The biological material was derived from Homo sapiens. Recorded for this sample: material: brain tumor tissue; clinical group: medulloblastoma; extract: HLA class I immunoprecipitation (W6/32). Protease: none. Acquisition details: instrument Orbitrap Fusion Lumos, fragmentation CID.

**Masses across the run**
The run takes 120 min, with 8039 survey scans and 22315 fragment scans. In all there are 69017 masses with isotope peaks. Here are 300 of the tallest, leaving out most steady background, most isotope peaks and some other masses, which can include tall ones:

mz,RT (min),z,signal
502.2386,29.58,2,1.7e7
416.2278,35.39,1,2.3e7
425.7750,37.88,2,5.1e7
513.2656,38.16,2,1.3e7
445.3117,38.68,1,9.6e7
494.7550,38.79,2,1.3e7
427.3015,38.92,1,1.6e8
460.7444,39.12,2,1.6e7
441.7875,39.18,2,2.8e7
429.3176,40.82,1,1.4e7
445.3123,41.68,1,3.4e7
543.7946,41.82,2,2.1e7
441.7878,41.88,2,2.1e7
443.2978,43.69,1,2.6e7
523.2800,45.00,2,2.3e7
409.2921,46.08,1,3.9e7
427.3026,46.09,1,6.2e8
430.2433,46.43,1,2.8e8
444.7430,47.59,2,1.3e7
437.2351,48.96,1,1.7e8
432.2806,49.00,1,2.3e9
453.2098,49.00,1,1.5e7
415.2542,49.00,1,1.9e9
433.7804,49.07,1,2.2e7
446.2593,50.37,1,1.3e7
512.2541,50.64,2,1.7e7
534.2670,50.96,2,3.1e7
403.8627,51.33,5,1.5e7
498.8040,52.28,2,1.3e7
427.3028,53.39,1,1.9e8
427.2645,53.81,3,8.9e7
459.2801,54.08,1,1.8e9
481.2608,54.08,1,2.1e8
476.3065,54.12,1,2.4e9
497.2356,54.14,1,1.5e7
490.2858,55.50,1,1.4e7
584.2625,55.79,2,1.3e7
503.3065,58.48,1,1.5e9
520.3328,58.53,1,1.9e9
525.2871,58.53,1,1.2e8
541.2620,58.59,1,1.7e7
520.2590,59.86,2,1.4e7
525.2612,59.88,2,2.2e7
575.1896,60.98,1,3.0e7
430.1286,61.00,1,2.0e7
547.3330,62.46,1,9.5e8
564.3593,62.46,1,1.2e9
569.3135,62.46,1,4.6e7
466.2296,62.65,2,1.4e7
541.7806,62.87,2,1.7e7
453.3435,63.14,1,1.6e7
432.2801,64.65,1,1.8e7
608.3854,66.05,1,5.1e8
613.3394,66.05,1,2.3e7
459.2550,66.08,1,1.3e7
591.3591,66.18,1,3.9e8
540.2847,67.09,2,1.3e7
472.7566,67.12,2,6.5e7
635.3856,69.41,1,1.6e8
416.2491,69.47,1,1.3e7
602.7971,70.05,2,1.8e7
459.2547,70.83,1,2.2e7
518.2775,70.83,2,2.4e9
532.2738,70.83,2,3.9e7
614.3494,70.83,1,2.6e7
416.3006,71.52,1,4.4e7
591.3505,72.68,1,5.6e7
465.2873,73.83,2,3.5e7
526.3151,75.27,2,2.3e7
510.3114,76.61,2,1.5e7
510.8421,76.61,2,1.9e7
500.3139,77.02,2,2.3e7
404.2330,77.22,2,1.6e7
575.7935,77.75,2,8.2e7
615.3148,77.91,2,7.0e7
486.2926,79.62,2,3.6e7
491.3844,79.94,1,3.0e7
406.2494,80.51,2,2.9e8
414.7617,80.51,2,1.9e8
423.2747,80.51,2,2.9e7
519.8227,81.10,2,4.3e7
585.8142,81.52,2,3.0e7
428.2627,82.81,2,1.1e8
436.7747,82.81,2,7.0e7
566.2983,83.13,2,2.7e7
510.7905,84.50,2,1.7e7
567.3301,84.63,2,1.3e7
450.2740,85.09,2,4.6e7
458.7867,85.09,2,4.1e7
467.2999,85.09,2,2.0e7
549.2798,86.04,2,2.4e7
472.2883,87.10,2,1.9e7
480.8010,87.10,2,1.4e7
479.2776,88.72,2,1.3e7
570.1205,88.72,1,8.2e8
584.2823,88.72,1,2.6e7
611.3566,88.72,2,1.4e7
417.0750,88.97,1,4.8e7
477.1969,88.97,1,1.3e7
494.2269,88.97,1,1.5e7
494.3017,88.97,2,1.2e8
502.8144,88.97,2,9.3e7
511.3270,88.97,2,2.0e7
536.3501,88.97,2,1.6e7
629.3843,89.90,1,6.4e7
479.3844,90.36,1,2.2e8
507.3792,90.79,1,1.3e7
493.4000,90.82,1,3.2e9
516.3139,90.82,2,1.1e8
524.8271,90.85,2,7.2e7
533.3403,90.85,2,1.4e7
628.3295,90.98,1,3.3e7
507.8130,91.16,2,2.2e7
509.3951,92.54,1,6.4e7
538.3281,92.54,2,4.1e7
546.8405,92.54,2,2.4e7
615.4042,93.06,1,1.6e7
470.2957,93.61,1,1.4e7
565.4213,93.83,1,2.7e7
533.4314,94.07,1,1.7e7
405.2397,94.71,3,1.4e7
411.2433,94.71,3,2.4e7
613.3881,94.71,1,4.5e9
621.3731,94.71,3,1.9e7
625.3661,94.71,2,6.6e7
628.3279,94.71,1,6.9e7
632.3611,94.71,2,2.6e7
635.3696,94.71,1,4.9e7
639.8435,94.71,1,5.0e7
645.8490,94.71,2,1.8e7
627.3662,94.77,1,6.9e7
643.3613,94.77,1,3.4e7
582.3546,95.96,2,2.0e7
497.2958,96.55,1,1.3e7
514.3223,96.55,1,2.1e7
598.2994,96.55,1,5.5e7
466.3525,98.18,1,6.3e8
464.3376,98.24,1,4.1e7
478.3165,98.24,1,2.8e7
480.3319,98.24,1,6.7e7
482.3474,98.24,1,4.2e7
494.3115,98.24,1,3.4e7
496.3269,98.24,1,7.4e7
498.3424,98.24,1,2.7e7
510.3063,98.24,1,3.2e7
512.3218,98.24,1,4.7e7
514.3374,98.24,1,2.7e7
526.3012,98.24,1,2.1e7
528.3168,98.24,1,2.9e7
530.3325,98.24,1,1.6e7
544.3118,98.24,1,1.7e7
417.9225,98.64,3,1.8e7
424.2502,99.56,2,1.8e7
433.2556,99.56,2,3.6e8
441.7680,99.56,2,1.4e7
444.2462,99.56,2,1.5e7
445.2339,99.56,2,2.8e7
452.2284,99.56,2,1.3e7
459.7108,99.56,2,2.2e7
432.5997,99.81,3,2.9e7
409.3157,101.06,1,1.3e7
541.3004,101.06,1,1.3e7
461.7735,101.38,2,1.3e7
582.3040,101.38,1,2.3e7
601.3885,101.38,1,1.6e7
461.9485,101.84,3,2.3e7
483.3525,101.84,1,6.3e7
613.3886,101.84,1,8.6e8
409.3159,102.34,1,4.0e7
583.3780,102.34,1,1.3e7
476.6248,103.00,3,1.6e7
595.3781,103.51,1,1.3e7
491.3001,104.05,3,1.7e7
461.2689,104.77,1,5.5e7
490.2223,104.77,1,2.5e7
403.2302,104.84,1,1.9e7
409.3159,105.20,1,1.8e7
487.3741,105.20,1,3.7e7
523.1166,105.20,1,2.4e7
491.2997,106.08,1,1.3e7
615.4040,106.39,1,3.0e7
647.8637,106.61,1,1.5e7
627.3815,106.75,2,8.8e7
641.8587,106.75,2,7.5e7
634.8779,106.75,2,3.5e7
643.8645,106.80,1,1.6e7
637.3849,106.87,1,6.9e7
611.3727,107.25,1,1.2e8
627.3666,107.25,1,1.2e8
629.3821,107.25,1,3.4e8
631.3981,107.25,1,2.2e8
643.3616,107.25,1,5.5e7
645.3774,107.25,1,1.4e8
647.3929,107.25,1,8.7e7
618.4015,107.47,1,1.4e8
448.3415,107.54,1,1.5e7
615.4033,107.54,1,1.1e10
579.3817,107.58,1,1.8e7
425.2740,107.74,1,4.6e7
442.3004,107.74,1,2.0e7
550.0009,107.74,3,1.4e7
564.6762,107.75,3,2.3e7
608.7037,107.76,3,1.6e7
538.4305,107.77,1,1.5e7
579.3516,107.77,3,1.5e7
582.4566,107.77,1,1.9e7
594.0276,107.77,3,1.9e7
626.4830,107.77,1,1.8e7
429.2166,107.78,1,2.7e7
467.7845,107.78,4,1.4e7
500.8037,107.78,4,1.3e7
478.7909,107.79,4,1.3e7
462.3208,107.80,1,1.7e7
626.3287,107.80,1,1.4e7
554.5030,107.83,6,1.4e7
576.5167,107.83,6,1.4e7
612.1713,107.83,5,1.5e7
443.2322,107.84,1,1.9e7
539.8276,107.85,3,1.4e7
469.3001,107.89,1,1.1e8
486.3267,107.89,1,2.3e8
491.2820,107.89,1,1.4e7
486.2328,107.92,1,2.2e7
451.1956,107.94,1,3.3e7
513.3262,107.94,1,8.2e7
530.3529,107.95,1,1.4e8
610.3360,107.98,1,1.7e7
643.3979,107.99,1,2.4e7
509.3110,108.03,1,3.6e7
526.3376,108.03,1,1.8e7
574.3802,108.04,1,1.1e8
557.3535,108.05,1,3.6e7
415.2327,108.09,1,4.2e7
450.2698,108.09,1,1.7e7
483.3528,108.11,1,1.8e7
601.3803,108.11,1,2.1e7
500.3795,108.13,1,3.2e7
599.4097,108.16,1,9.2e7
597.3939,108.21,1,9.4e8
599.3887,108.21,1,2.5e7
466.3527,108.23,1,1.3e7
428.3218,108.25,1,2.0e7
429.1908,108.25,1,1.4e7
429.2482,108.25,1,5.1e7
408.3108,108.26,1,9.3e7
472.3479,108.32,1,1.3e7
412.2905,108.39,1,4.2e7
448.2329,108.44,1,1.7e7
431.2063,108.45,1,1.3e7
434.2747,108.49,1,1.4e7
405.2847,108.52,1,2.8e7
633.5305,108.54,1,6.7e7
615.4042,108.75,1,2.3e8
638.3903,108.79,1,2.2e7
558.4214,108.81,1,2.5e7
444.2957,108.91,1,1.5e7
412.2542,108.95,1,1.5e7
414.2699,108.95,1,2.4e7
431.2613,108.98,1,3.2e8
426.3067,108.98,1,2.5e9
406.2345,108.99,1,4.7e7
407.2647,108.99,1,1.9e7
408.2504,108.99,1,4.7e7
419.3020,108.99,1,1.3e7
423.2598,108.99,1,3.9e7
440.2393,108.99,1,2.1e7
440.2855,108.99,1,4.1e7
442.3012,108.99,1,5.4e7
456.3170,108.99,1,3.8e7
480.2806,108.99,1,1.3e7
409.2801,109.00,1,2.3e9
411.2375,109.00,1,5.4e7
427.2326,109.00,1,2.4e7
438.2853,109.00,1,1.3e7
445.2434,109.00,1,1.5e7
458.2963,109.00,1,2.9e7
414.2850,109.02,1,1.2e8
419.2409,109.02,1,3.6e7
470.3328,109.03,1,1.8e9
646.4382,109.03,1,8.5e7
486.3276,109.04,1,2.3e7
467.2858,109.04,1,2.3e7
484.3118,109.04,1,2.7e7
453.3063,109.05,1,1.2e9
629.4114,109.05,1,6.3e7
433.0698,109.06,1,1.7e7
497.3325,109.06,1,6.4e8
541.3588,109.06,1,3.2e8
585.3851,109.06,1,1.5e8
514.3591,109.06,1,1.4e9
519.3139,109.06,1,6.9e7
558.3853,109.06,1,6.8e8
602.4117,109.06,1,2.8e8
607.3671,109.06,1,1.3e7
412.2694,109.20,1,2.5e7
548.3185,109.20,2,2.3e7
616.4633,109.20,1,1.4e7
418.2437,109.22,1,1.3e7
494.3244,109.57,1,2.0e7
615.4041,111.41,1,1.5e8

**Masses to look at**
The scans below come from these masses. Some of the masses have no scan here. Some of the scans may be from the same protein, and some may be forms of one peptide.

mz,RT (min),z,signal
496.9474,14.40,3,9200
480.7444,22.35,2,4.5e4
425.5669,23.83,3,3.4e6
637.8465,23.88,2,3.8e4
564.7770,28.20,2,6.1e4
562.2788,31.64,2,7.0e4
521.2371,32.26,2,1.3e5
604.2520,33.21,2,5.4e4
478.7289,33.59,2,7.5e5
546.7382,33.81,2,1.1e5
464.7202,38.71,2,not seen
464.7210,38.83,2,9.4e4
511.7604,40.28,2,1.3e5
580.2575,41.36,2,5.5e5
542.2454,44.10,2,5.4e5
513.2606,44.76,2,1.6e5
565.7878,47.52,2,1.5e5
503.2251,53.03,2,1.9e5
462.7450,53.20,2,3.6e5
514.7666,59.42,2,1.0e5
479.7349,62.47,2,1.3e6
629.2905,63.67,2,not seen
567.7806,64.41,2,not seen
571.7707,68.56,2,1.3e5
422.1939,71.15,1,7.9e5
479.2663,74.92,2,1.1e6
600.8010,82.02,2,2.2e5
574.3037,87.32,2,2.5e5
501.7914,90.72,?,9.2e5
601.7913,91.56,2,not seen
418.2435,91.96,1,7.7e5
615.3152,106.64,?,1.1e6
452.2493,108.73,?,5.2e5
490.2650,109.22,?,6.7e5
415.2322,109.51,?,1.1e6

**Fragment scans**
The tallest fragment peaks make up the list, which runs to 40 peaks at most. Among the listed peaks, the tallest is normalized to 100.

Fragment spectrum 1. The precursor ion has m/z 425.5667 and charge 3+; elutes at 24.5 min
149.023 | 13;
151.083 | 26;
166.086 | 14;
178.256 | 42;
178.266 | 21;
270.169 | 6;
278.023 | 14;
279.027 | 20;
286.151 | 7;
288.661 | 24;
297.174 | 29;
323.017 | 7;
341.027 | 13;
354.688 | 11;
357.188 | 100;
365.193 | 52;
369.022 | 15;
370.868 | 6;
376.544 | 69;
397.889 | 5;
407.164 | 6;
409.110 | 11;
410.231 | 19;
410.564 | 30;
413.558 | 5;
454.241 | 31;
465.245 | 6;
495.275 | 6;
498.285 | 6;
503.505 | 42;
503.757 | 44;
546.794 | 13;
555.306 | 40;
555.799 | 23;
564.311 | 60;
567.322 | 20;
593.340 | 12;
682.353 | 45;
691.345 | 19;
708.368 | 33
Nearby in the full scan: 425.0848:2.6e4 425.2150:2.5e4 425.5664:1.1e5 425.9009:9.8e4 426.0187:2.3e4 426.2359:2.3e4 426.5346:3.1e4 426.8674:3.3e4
ID: REAPIDKKGNF (99%)
From: Myosin regulatory light chain 12A (MYL12A, P19105) (or a close relative)
Fragment ions:
166.086	y1+
286.151	b2+
288.661	y5-NH3++
297.174	y5++
354.688	y6++
357.188	b3+
454.241	b4+
465.245	y4+
495.275	y9++
498.285	b9++
546.794	b10-NH3++
555.306	b10++
567.322	b5+
593.340	y5+
682.353	b6+
691.345	y6-NH3+
708.368	y6+

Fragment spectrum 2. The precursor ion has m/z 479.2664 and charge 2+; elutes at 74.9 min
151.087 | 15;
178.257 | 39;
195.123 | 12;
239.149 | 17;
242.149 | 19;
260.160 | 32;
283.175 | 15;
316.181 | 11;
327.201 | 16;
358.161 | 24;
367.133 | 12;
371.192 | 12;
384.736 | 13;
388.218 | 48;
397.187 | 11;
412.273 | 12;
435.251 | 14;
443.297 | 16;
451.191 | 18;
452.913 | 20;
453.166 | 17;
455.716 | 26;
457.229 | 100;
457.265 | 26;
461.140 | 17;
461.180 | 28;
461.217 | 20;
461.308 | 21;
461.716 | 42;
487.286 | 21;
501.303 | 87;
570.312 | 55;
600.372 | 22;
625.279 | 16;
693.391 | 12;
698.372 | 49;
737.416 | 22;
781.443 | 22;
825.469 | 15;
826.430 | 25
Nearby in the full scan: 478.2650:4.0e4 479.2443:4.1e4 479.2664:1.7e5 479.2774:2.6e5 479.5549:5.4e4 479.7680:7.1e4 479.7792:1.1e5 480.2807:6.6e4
ID: DELVLQQL (99%)
From: Unconventional myosin-IXb (MYO9B, Q13459)
Fragment ions:
242.149	y2-H2O+
260.160	y2+
358.161	b3+
371.192	y3-NH3+
388.218	y3+
457.229	b4+
501.303	y4+
570.312	b5+
600.372	y5+
698.372	b6+
825.469	y7-NH3+
826.430	b7+

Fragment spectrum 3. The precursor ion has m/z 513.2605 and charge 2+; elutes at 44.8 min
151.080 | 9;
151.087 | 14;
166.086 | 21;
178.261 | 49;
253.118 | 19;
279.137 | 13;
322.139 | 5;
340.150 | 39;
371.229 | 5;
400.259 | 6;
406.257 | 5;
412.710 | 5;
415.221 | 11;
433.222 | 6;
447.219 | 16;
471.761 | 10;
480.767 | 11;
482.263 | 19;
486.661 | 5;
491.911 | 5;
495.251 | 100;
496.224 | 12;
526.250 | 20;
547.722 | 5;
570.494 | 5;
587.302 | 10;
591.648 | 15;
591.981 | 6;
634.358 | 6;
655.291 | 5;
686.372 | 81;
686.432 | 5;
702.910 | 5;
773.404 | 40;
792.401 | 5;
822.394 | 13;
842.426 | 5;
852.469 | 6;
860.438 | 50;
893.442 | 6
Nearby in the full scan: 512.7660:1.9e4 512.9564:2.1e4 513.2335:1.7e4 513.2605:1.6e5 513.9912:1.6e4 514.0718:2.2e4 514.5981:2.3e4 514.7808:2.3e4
ID: KELESVSSF (99%)
From: Phosphatidylinositol-3,5-bisphosphate 3-phosphatase MTMR3 (MTMR3, Q13615)
Fragment ions:
166.086	y1+
253.118	y2+
322.139	y3-H2O+
340.150	y3+
371.229	b3+
482.263	b4-H2O+
526.250	y5+
587.302	b5+
655.291	y6+
686.372	b6+
773.404	b7+
842.426	b8-H2O+
860.438	b8+

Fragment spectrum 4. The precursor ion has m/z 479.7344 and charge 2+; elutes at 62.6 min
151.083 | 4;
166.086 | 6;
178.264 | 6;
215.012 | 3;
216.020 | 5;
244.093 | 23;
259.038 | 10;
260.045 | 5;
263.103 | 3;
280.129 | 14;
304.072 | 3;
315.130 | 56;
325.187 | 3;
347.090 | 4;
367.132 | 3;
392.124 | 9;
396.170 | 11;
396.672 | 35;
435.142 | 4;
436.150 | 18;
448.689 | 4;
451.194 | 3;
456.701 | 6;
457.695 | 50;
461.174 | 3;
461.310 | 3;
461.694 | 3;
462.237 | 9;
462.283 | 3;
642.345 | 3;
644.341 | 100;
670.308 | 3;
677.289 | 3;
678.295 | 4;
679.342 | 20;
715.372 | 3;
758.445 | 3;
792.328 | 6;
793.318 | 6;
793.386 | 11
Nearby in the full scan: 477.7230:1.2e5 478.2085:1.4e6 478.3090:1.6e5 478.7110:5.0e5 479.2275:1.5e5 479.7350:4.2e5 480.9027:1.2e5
ID: NEAPGPINF (99%)
From: Myosin regulatory light chain 12A (MYL12A, P19105) (or a close relative)
Fragment ions:
166.086	y1+
244.093	b2+
263.103	y2-NH3+
280.129	y2+
315.130	b3+
325.187	int PIN
451.194	b5-H2O+
644.341	y6+
679.342	b7+
715.372	y7+
793.386	b8+

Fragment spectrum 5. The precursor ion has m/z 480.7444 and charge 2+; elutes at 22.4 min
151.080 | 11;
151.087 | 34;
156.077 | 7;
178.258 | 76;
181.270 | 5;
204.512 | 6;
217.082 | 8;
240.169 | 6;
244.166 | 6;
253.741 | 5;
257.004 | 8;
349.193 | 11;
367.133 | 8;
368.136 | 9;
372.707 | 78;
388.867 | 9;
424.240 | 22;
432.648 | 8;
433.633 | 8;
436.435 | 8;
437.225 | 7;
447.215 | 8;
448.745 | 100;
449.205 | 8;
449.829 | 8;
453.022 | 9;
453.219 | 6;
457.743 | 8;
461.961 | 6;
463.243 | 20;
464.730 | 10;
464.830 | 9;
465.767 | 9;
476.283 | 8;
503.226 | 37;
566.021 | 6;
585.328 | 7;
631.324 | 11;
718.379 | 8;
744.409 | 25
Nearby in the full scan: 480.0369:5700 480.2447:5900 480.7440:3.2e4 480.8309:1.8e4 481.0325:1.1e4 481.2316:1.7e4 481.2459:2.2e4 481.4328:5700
ID: SELKIM[Oxidation]SH (99%)
From: Platelet-derived growth factor receptor beta (PDGFRB, P09619) (or a close relative)
Fragment ions:
156.077	y1+
217.082	b2+
372.707	y6++
437.225	y7++
448.745	prec-CH4SO++
503.226	y4+
631.324	y5+
718.379	b6+
744.409	y6+

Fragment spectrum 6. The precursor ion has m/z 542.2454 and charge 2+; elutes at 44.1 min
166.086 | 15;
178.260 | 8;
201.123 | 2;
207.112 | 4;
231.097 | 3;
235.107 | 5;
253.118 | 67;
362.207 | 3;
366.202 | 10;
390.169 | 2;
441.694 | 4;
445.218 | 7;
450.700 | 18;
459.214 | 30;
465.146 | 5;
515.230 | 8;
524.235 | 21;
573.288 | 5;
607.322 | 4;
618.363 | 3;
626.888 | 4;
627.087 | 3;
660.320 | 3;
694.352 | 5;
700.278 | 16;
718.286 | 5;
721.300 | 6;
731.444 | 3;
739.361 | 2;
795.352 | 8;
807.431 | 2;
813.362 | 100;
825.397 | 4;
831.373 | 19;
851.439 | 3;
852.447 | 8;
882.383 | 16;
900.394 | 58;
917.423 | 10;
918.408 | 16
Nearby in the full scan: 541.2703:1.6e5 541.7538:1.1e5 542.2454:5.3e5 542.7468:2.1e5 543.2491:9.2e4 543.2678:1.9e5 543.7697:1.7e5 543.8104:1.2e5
ID: EEKSDEISF (99%)
From: Rab3 GTPase-activating protein catalytic subunit (RAB3GAP1, Q15042)
Fragment ions:
166.086	y1+
201.123	int IS
231.097	a2+
235.107	y2-H2O+
253.118	y2+
366.202	y3+
450.700	b8-H2O++
700.278	b6-H2O+
718.286	b6+
813.362	b7-H2O+
825.397	y7+
831.373	b7+
900.394	b8-H2O+
918.408	b8+

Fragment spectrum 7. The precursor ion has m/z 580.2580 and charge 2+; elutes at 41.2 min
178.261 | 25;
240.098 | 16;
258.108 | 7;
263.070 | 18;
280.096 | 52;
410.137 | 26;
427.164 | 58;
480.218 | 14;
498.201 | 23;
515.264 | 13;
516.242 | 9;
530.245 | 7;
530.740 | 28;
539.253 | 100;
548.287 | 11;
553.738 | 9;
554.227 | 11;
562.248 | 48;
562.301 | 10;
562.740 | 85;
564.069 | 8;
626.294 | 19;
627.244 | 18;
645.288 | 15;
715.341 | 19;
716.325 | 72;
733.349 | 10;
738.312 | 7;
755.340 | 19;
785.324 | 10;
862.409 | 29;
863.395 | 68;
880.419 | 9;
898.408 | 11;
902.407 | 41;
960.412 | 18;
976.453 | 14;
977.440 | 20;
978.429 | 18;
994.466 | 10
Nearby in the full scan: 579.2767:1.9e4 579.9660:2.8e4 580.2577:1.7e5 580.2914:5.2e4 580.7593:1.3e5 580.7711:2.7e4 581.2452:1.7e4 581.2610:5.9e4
ID: QEFKEAFNM[Oxidation] (99%)
From: Myosin regulatory light chain 12A (MYL12A, P19105) (or a close relative)
Fragment ions:
240.098	b2-H2O+
258.108	b2+
263.070	y2-NH3+
280.096	y2+
410.137	y3-NH3+
427.164	y3+
498.201	y4+
515.264	b4-H2O+
516.242	b4-NH3+
627.244	y5+
645.288	b5-NH3+
715.341	b6-H2O+
716.325	b6-NH3+
733.349	b6+
738.312	y6-NH3+
755.340	y6+
862.409	b7-H2O+
863.395	b7-NH3+
880.419	b7+
902.407	y7+
976.453	b8-H2O+
977.440	b8-NH3+
994.466	b8+

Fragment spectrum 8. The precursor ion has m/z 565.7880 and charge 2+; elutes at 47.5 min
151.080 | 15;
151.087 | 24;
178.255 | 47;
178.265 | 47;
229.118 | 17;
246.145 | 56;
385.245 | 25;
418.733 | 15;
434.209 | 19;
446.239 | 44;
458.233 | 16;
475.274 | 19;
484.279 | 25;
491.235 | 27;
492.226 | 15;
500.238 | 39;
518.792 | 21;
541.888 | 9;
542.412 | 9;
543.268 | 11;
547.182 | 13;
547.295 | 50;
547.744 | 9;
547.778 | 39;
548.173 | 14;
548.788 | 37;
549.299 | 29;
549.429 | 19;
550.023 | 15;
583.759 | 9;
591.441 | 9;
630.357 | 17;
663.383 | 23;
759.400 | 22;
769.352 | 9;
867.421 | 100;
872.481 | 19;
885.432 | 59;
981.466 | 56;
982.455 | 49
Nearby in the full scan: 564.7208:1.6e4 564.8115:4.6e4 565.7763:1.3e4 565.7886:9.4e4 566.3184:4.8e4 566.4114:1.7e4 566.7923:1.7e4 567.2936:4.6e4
ID: EEIEREVNI (95%)
From: Death-associated protein kinase 3 (DAPK3, O43293)
Fragment ions:
229.118	y2-NH3+
246.145	y2+
434.209	b7-H2O++
491.235	b8-H2O++
500.238	b8++
630.357	y5+
759.400	y6+
867.421	b7-H2O+
872.481	y7+
885.432	b7+
981.466	b8-H2O+
982.455	b8-NH3+

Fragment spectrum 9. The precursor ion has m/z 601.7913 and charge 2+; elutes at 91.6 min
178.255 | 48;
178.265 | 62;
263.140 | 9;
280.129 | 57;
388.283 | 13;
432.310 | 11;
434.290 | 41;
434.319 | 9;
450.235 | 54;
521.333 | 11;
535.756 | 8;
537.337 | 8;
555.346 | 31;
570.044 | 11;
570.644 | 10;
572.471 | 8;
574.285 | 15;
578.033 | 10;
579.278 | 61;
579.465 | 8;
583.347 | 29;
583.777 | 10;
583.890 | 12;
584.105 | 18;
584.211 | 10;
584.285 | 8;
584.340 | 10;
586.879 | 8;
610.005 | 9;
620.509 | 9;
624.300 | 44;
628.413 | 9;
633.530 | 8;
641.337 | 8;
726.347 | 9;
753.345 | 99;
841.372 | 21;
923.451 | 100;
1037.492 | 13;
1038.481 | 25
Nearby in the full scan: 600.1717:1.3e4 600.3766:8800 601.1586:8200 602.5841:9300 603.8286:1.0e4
ID: VYVDFEGINF (99%)
From: Histone-lysine N-methyltransferase 2B (KMT2B, Q9UMN6)
Fragment ions:
263.140	b2+
280.129	y2+
450.235	y4+
579.278	y5+
624.300	b5+
726.347	y6+
753.345	b6+
841.372	y7+
923.451	b8+
1037.492	b9+

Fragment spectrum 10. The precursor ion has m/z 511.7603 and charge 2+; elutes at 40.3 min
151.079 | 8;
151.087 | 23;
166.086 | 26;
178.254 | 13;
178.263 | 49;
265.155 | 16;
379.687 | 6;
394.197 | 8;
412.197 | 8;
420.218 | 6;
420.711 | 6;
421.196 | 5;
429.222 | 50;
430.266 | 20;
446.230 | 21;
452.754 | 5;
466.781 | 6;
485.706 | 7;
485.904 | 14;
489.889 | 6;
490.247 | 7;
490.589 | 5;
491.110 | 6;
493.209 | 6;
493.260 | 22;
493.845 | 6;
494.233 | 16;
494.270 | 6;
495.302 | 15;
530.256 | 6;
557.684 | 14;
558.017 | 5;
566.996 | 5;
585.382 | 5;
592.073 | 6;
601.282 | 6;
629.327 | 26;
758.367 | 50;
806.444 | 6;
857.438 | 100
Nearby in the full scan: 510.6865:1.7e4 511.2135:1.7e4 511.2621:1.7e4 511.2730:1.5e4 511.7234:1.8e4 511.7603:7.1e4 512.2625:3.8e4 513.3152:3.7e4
ID: SEKGQVEVF (99%)
From: Glutamate-rich WD repeat-containing protein 1 (GRWD1, Q9BQ67)
Fragment ions:
166.086	y1+
265.155	y2+
379.687	b7++
394.197	y3+
420.218	b8-H2O++
420.711	b8-NH3++
429.222	b8++
493.260	y4+
530.256	b5+
629.327	b6+
758.367	b7+
806.444	y7+
857.438	b8+

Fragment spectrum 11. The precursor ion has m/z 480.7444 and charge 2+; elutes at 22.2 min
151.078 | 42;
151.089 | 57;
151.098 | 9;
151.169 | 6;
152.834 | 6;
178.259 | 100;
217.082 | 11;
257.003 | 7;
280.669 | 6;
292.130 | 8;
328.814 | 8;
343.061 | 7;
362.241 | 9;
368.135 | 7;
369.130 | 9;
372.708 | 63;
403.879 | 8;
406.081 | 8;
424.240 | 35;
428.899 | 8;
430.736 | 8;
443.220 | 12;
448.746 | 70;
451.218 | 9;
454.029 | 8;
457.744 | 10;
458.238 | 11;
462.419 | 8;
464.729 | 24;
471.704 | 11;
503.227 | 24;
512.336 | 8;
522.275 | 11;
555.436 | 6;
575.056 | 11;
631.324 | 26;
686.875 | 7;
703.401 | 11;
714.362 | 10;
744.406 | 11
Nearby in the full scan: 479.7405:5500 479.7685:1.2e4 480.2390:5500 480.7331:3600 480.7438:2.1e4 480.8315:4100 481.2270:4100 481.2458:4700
Same precursor as scan 5 and at about the same time. Recurring here: that scan's b2+, y4+, y5+, y6+ and y6++.
ID: SELKIM[Oxidation]SH (90%)
From: Platelet-derived growth factor receptor beta (PDGFRB, P09619) (or a close relative)
Fragment ions:
217.082	b2+
372.708	y6++
448.746	prec-CH4SO++
503.227	y4+
631.324	y5+
744.406	y6+

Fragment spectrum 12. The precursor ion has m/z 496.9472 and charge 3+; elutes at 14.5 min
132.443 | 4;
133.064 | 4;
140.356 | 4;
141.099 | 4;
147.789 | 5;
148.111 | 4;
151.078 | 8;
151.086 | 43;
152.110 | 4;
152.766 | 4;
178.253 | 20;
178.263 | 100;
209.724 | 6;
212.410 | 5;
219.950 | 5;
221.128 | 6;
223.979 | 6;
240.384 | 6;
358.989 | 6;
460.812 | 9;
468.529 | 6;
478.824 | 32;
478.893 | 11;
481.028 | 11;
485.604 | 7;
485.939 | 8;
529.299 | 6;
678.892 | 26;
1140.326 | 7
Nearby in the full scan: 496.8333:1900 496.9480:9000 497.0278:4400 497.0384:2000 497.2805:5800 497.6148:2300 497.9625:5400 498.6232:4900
ID: unidentified

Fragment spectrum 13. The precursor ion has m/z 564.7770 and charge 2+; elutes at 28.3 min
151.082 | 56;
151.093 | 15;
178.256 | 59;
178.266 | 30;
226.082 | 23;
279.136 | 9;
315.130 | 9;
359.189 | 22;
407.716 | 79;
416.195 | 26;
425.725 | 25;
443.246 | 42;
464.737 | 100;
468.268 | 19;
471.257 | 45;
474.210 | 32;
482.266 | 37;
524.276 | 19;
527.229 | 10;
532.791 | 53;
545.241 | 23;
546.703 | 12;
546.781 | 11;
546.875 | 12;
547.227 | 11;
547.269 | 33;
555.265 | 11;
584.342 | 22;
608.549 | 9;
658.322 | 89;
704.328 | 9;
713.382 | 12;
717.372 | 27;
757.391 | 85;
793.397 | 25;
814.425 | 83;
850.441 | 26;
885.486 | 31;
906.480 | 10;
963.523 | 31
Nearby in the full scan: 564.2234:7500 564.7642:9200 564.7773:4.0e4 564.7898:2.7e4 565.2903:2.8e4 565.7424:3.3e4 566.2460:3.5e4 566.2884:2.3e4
ID: AENPPQRLGM[Oxidation] (95%)
From: Kelch repeat and BTB domain-containing protein 6 (KBTBD6, Q86V97) (or a close relative)
Fragment ions:
315.130	b3+
359.189	y6++
407.716	y7++
464.737	y8++
717.372	y6+
793.397	b7+
814.425	y7+
906.480	b8+
Likely also present: NEKVIEHIM[Oxidation] (2+, m/z 564.79): y2+ 279.136, y3+ 416.195, b4+ 471.257, y4+ 545.241, b5+ 584.342, y5+ 658.322, b6+ 713.382, y6+ 757.391, b7+ 850.441, y7+ 885.486, b8+ 963.523

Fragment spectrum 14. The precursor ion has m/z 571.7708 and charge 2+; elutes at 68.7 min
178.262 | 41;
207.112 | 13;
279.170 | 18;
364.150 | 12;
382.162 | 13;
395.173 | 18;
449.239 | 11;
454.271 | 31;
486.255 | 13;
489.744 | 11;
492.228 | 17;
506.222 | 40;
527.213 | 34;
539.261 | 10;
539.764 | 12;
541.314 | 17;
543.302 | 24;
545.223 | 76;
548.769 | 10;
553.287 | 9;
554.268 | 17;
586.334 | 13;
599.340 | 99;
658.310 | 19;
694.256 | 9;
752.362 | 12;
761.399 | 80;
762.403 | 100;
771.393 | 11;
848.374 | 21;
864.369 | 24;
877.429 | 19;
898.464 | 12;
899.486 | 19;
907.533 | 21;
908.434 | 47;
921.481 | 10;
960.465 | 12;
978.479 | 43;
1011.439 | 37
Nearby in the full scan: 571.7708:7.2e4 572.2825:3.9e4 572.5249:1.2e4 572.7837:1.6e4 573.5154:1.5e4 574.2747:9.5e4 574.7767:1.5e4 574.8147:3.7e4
ID: AYM[Oxidation]PHTFFI (99%)
From: UDP-N-acetylglucosamine--peptide N-acetylglucosaminyltransferase 110 kDa subunit (OGT, O15294)
Fragment ions:
207.112	a2+
279.170	y2+
506.222	b8++
761.399	y6+
864.369	b7+
908.434	y7+
1011.439	b8+
Likely also present: DEKLLYDTF (2+, m/z 572.28): y3+ 382.162, b4+ 486.255, y4+ 545.223, b5+ 599.340, y5+ 658.310, b6+ 762.403, y6+ 771.393, b7+ 877.429, y7+ 899.486, b8+ 978.479

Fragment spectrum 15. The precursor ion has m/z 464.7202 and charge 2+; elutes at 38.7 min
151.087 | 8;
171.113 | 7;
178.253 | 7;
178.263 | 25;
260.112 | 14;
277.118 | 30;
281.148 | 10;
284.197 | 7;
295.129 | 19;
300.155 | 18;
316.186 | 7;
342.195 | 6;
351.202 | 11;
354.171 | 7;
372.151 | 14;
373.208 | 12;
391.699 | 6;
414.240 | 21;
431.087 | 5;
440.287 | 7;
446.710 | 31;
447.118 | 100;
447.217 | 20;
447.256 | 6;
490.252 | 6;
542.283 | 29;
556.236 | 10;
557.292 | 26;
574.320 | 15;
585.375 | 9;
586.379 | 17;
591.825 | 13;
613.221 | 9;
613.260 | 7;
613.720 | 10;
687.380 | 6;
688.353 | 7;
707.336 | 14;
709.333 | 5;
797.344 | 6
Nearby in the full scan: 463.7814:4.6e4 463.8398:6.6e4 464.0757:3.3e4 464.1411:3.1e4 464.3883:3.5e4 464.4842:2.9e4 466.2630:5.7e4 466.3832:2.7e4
ID: QENPSGPSL (90%)
From: Cyclin-dependent kinase 13 (CDK13, Q14004)
Fragment ions:
316.186	y3+
372.151	b3+
373.208	y4+
556.236	b5+
557.292	y6+
613.260	b6+
797.344	b8+

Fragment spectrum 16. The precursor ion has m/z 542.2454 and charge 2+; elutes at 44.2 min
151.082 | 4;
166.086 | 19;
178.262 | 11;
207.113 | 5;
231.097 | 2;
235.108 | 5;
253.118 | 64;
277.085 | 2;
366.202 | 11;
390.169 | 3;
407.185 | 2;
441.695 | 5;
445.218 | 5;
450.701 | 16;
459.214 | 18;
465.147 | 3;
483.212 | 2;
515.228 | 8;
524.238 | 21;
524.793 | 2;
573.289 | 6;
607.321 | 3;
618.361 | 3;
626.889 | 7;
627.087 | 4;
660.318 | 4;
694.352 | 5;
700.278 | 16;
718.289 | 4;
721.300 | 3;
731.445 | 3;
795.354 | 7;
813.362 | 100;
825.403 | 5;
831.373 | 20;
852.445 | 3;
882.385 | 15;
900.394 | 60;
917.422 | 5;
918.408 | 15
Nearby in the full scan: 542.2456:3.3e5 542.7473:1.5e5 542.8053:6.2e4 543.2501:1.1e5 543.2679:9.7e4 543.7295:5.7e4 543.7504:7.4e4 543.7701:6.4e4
Same precursor as scan 6 and at about the same time. Shared peaks include scan 6's b6+, b7+, b8+, y1+, y2+, y3+ and y7+.
ID: EEKSDEISF (99%)
From: Rab3 GTPase-activating protein catalytic subunit (RAB3GAP1, Q15042)
Fragment ions:
166.086	y1+
231.097	a2+
235.108	y2-H2O+
253.118	y2+
366.202	y3+
407.185	b7-H2O++
450.701	b8-H2O++
700.278	b6-H2O+
718.289	b6+
813.362	b7-H2O+
825.403	y7+
831.373	b7+
900.394	b8-H2O+
918.408	b8+

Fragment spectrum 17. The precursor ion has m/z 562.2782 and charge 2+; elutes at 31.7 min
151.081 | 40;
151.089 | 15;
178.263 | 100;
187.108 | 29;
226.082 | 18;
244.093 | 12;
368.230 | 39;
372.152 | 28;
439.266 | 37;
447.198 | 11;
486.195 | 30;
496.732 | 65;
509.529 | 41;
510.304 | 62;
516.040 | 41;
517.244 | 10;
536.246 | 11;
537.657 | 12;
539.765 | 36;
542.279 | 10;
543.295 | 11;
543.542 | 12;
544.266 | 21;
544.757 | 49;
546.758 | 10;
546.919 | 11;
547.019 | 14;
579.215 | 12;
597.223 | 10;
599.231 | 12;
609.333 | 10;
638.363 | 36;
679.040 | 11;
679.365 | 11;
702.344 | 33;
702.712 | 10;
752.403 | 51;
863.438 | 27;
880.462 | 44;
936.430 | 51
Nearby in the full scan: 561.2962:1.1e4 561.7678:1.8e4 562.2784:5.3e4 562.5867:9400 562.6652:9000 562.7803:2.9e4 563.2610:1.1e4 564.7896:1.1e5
ID: NEQNGAAAHVI (99%)
From: DNA-directed RNA polymerase II subunit RPB1 (POLR2A, P24928)
Fragment ions:
226.082	b2-H2O+
244.093	b2+
368.230	y3+
372.152	b3+
439.266	y4+
447.198	b9++
486.195	b4+
496.732	b10++
510.304	y5+
597.223	b6-NH3+
638.363	y7+
752.403	y8+
863.438	y9-NH3+
880.462	y9+

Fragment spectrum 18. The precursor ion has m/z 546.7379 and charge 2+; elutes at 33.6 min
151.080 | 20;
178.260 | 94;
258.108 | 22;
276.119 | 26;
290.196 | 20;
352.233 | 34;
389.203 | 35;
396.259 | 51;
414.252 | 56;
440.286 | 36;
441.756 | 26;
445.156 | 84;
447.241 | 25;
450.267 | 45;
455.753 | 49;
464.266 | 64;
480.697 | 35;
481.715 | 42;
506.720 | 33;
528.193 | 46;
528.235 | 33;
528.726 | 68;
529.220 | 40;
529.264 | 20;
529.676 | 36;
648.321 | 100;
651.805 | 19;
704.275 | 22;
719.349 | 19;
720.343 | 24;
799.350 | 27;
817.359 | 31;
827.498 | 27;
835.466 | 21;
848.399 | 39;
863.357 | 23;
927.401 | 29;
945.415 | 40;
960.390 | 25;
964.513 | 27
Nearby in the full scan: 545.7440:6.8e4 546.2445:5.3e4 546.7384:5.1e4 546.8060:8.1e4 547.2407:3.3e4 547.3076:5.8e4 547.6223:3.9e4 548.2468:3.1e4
ID: DEEATGTIQE (99%)
From: Myosin regulatory light chain 12A (MYL12A, P19105) (or a close relative)
Fragment ions:
258.108	y2-H2O+
276.119	y2+
389.203	y3+
445.156	b4+
528.193	b5-H2O+
529.264	y5-H2O+
648.321	y6+
704.275	b7+
799.350	b8-H2O+
817.359	b8+
848.399	y8+
927.401	b9-H2O+
945.415	b9+

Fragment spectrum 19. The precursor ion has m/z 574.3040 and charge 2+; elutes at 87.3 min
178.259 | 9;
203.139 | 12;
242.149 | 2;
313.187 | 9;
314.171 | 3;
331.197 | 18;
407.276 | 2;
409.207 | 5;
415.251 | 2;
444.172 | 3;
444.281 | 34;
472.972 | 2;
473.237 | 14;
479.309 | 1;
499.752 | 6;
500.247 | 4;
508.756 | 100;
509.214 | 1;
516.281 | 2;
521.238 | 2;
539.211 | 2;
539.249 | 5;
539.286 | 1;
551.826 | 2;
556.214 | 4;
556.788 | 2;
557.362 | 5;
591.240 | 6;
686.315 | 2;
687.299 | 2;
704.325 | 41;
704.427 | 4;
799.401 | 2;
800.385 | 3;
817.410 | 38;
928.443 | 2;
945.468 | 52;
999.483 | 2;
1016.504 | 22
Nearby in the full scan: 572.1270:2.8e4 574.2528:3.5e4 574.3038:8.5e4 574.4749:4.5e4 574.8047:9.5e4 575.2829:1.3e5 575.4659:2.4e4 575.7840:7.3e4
ID: QEGEFLLQAL (99%)
From: Aryl hydrocarbon receptor (AHR, P35869)
Fragment ions:
203.139	y2+
242.149	int LQ
313.187	y3-H2O+
314.171	y3-NH3+
331.197	y3+
444.172	b4+
444.281	y4+
557.362	y5+
591.240	b5+
686.315	b6-H2O+
687.299	b6-NH3+
704.325	b6+
704.427	y6+
799.401	b7-H2O+
800.385	b7-NH3+
817.410	b7+
928.443	b8-NH3+
945.468	b8+
999.483	b9-NH3+
1016.504	b9+

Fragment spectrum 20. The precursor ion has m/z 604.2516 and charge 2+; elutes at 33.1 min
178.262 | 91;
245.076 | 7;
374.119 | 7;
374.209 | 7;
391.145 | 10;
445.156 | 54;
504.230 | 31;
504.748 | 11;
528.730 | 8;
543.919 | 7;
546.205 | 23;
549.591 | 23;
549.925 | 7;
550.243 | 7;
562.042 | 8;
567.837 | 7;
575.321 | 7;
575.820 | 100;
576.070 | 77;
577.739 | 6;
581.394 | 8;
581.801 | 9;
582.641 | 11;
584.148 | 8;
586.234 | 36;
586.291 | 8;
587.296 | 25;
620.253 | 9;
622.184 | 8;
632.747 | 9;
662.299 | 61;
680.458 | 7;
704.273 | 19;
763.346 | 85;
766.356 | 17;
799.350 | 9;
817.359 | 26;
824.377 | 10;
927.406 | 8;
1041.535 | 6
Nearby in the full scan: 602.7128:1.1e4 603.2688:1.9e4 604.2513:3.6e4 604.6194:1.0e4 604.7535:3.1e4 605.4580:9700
Relative to scan 18, this peptide measures about 115.03 Da heavier. Recurring here: scan 18's b4+, b7+ and b8+. Moved by the same mass: that scan's y2+ to 391.145 (y3+ here), y3+ to 504.230 (y4+ here), y6+ to 763.346 (y7+ here).
ID: DEEATGTIQED (99%)
From: Myosin regulatory light chain 12A (MYL12A, P19105) (or a close relative)
Fragment ions:
245.076	b2+
374.119	b3+
391.145	y3+
445.156	b4+
504.230	y4+
546.205	b5+
662.299	y6+
704.273	b7+
763.346	y7+
799.350	b8-H2O+
817.359	b8+
927.406	b9-H2O+

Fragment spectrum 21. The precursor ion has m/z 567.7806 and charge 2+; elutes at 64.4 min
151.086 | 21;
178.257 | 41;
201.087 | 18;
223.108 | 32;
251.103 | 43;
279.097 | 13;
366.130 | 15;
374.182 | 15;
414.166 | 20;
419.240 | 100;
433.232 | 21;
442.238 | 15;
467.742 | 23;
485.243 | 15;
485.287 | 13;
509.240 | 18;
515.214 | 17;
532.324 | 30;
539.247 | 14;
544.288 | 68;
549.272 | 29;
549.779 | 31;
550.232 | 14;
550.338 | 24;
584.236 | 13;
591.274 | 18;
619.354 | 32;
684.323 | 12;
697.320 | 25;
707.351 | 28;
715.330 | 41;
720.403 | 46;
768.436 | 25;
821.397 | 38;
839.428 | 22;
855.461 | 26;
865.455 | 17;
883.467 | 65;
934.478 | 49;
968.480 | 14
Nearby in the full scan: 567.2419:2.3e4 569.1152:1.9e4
ID: AELNYGLAHF (99%)
From: Zinc finger MYM-type protein 2 (ZMYM2, Q9UBW7)
Fragment ions:
201.087	b2+
374.182	y3+
467.742	y8++
485.243	b9++
544.288	y5+
591.274	b5+
707.351	y6+
821.397	y7+
934.478	y8+

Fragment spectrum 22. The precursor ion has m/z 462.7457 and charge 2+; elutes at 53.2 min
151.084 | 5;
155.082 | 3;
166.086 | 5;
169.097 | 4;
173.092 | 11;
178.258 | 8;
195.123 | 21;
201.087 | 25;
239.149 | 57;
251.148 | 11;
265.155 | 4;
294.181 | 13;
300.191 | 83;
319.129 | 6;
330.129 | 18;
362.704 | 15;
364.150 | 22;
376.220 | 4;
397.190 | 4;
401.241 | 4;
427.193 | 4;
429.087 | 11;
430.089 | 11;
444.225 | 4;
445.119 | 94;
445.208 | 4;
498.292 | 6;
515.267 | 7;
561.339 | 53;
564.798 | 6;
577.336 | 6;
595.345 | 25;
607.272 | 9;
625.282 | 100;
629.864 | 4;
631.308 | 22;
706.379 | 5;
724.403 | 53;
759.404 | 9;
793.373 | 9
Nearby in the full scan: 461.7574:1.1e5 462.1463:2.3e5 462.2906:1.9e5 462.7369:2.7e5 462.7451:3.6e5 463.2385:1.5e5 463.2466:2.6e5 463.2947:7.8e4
ID: AEYPAVKF (99%)
From: Phosducin-like protein (PDCL, Q13371)
Fragment ions:
166.086	y1+
173.092	a2+
201.087	b2+
294.181	y2+
362.704	y6++
364.150	b3+
376.220	y3-NH3+
561.339	y5+
631.308	b6+
724.403	y6+
759.404	b7+
Likely also present: AEEPPTPAL (2+, m/z 462.74): y3+ 300.191, b3+ 330.129, y4+ 401.241, y5+ 498.292, y6+ 595.345, b6+ 625.282, b8+ 793.373

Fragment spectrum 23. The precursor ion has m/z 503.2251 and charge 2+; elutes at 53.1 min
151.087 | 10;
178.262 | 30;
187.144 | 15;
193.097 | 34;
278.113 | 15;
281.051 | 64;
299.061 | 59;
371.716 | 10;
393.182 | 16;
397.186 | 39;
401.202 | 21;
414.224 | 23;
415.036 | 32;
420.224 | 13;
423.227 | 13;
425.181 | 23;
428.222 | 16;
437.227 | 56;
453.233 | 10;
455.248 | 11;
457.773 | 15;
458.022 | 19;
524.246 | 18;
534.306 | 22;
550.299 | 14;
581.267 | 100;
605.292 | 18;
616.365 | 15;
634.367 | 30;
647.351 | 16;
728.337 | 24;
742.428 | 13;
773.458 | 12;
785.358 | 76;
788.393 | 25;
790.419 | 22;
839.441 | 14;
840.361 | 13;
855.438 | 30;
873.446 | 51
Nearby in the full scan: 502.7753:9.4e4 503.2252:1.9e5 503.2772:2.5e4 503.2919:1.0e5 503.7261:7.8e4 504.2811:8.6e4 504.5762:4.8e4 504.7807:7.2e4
ID: GYGFGSDRF (99%)
From: Heterogeneous nuclear ribonucleoprotein H (HNRNPH1, P31943) (or a close relative)
Fragment ions:
193.097	a2+
278.113	b3+
393.182	y7++
397.186	a4+
425.181	b4+
524.246	y4+
581.267	y5+
728.337	y6+
785.358	y7+
840.361	b8+

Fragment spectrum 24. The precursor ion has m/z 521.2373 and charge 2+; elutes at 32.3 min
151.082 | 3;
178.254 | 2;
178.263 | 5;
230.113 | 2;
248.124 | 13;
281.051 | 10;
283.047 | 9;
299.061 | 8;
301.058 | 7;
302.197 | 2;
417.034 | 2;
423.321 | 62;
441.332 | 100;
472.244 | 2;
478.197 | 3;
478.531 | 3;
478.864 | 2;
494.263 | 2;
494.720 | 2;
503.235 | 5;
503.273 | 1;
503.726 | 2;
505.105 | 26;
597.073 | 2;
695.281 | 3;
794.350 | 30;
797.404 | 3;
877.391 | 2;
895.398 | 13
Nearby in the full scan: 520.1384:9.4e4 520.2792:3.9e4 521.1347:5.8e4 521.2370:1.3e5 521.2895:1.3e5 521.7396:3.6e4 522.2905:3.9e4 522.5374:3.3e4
ID: DEM[Oxidation]RFVTQ (99%)
From: Protein Jumonji (JARID2, Q92833)
Fragment ions:
230.113	y2-H2O+
248.124	y2+
494.263	y4+
695.281	b5+
794.350	b6+
797.404	y6+
877.391	b7-H2O+
895.398	b7+

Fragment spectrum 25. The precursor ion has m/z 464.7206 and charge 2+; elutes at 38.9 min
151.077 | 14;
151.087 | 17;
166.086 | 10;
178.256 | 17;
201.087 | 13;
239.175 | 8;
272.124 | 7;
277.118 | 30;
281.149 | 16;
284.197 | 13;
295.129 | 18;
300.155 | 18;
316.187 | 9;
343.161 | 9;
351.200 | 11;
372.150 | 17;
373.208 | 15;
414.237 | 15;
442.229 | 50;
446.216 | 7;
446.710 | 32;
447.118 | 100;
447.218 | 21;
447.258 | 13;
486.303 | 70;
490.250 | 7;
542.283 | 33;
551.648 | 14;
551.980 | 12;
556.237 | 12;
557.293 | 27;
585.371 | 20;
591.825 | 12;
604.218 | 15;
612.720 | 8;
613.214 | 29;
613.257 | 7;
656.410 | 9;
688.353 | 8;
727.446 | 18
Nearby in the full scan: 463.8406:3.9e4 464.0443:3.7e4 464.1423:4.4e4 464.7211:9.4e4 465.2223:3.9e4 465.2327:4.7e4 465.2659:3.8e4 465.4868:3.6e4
The same precursor as scan 15 and at about the same time. Recurring here: that scan's b3+, b5+, b6+, y3+, y4+ and y6+.
ID: QENPSGPSL (90%)
From: Cyclin-dependent kinase 13 (CDK13, Q14004)
Fragment ions:
316.187	y3+
372.150	b3+
373.208	y4+
442.229	y5-H2O+
556.237	b5+
557.293	y6+
613.257	b6+

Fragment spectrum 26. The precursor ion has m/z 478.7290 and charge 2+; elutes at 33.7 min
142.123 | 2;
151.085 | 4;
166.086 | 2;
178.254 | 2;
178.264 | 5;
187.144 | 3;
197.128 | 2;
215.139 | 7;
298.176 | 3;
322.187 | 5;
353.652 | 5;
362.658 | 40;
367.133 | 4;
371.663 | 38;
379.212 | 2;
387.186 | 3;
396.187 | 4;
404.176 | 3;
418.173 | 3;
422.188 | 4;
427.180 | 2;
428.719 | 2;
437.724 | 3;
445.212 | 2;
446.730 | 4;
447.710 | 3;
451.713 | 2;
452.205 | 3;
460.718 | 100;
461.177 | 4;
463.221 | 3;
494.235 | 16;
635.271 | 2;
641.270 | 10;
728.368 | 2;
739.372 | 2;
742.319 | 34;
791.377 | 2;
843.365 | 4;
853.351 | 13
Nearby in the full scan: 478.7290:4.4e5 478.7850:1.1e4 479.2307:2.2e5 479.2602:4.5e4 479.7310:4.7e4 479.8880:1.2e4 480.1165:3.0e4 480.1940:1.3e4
ID: LTTM[Oxidation]GDRF (99%)
From: Myosin regulatory light chain 12A (MYL12A, P19105) (or a close relative)
Fragment ions:
166.086	y1+
187.144	a2+
197.128	b2-H2O+
215.139	b2+
298.176	b3-H2O+
322.187	y2+
362.658	y6-H2O++
371.663	y6++
387.186	b7-H2O++
396.187	b7++
422.188	y7++
445.212	b4-H2O+
446.730	prec-CH4SO++
463.221	b4+
494.235	y4+
635.271	b6+
641.270	y5+
742.319	y6+
791.377	b7+
843.365	y7+

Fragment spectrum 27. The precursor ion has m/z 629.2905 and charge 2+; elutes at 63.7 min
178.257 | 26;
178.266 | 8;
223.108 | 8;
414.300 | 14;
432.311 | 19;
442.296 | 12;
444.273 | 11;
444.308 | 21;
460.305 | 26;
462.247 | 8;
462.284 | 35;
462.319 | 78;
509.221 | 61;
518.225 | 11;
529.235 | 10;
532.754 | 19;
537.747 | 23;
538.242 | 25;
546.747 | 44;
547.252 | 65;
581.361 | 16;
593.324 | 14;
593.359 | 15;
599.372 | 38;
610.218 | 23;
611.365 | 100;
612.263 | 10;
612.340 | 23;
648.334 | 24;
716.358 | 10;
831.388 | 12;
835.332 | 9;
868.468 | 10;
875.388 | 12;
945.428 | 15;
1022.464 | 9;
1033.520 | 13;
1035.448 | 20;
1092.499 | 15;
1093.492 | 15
ID: TEERSLDNFF (90%)
From: Protein CDV3 homolog (CDV3, Q9UKY7)
Fragment ions:
537.747	b9-H2O++
538.242	b9-NH3++
546.747	b9++
716.358	b6+
831.388	b7+
945.428	b8+
1092.499	b9+
Likely also present: PYM[Oxidation]DSPQSIGF (2+, m/z 629.28): y2+ 223.108, b5+ 610.218, y6+ 648.334, b7+ 835.332, b9+ 1035.448

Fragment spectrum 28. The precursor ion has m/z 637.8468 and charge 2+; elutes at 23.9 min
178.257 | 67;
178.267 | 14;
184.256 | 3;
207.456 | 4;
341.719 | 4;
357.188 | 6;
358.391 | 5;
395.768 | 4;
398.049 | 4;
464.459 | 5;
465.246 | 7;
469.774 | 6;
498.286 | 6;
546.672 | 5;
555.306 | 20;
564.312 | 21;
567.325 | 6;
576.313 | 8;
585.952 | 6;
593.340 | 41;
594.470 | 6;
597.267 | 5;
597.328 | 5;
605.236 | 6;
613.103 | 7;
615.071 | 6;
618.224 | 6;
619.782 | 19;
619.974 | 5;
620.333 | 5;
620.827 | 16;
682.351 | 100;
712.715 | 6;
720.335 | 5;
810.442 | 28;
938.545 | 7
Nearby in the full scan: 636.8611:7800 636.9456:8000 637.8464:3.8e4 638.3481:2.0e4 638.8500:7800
The same neutral mass as scan 1, at another charge. Recurring here: scan 1's b3+, b5+, b6+, b9++, b10++, y4+ and y5+.
ID: REAPIDKKGNF (99%)
From: Myosin regulatory light chain 12A (MYL12A, P19105) (or a close relative)
Fragment ions:
357.188	b3+
465.246	y4+
469.774	b8++
498.286	b9++
555.306	b10++
567.325	b5+
576.313	y5-NH3+
593.340	y5+
682.351	b6+
810.442	b7+
938.545	b8+

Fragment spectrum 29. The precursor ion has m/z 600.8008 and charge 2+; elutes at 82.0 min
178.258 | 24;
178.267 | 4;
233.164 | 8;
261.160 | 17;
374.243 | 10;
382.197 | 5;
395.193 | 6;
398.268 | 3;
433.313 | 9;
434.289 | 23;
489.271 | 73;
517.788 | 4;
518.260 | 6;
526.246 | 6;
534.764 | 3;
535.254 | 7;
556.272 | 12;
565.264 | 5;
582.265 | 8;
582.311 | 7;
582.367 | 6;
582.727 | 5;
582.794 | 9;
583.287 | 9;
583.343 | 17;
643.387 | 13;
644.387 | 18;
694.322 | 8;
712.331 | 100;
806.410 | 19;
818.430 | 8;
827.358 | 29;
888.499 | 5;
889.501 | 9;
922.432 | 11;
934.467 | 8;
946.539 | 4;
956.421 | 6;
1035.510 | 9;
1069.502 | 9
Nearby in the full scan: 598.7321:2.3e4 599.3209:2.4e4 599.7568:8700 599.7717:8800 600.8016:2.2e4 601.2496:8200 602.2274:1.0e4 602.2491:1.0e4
ID: IFIDPGYQTF (99%)
From: Zinc finger MYM-type protein 2 (ZMYM2, Q9UBW7)
Fragment ions:
233.164	a2+
261.160	b2+
374.243	b3+
395.193	y3+
489.271	b4+
694.322	y6-H2O+
712.331	y6+
806.410	b7+
827.358	y7+
922.432	y8-H2O+
934.467	b8+
1035.510	b9+
1069.502	y9-H2O+

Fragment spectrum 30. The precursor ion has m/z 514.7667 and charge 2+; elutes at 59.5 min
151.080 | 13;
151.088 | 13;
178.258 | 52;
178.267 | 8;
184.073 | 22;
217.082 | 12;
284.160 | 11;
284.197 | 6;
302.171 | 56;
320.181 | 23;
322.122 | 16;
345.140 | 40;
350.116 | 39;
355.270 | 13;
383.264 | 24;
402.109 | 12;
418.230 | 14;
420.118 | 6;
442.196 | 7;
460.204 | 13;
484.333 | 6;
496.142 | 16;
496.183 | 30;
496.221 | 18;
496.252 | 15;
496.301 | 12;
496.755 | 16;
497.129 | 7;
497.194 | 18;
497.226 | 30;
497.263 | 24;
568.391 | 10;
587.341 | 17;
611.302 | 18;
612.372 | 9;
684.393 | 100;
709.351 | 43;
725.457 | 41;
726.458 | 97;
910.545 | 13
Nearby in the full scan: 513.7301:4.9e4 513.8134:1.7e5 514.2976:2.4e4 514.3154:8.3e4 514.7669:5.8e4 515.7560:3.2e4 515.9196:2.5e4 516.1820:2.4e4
ID: SEQPPGLSTL (90%)
From: Phosphatidylinositol-3,5-bisphosphate 3-phosphatase MTMR3 (MTMR3, Q13615)
Fragment ions:
217.082	b2+
302.171	y3-H2O+
320.181	y3+
345.140	b3+
442.196	b4+
587.341	y6+
684.393	y7+
709.351	b7+

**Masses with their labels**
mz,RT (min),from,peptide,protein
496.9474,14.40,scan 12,not assigned,-
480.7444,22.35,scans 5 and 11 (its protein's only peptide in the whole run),SELKIM[Oxidation]SH,PDGFRB (or a close relative) (rests on one peptide)
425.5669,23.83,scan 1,REAPIDKKGNF,MYL12A (or a close relative)
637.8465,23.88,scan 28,REAPIDKKGNF,MYL12A (or a close relative)
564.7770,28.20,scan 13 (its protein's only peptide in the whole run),AENPPQRLGM[Oxidation],KBTBD6 (or a close relative) (rests on one peptide)
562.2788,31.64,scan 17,NEQNGAAAHVI,POLR2A
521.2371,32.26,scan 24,DEM[Oxidation]RFVTQ,JARID2
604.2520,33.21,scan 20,DEEATGTIQED,MYL12A (or a close relative)
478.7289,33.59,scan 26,LTTM[Oxidation]GDRF,MYL12A (or a close relative)
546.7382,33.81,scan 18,DEEATGTIQE,MYL12A (or a close relative)
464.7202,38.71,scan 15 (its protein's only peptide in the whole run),QENPSGPSL,CDK13 (rests on one peptide)
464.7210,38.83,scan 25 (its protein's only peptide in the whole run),QENPSGPSL,CDK13 (rests on one peptide)
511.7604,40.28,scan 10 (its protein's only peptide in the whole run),SEKGQVEVF,GRWD1 (rests on one peptide)
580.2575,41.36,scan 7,QEFKEAFNM[Oxidation],MYL12A (or a close relative)
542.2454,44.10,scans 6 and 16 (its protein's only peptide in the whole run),EEKSDEISF,RAB3GAP1 (rests on one peptide)
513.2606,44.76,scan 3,KELESVSSF,MTMR3
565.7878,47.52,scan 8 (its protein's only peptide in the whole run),EEIEREVNI,DAPK3 (rests on one peptide)
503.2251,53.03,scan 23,GYGFGSDRF,HNRNPH1 (or a close relative)
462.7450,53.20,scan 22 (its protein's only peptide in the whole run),AEYPAVKF,PDCL (rests on one peptide)
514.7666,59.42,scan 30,SEQPPGLSTL,MTMR3
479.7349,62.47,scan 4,NEAPGPINF,MYL12A (or a close relative)
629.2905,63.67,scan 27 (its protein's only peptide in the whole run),TEERSLDNFF,CDV3 (rests on one peptide)
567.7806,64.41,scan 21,AELNYGLAHF,ZMYM2
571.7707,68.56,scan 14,AYM[Oxidation]PHTFFI,OGT
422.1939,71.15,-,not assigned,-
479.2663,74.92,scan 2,DELVLQQL,MYO9B
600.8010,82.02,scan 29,IFIDPGYQTF,ZMYM2
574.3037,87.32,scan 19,QEGEFLLQAL,AHR
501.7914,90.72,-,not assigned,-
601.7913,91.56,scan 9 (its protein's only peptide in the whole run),VYVDFEGINF,KMT2B (rests on one peptide)
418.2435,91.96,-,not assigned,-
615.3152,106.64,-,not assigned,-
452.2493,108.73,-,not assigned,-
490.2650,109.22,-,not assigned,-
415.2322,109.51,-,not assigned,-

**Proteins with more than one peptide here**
- Scans 1, 4, 7, 18, 20, 26 and 28: 6 peptides of Myosin regulatory light chain 12A (MYL12A, P19105). These scans cover residues 31-39, 74-82, 110-120, 126-133 and 143-153 of its 171 residues. Each could also come from a close relative.
- Scans 3 and 30: 2 peptides of Phosphatidylinositol-3,5-bisphosphate 3-phosphatase MTMR3 (MTMR3, Q13615). These scans cover residues 204-212 and 939-948 of its 1198 residues.
- Scans 21 and 29: 2 peptides of Zinc finger MYM-type protein 2 (ZMYM2, Q9UBW7). These scans cover residues 1116-1125 and 1162-1171 of its 1377 residues.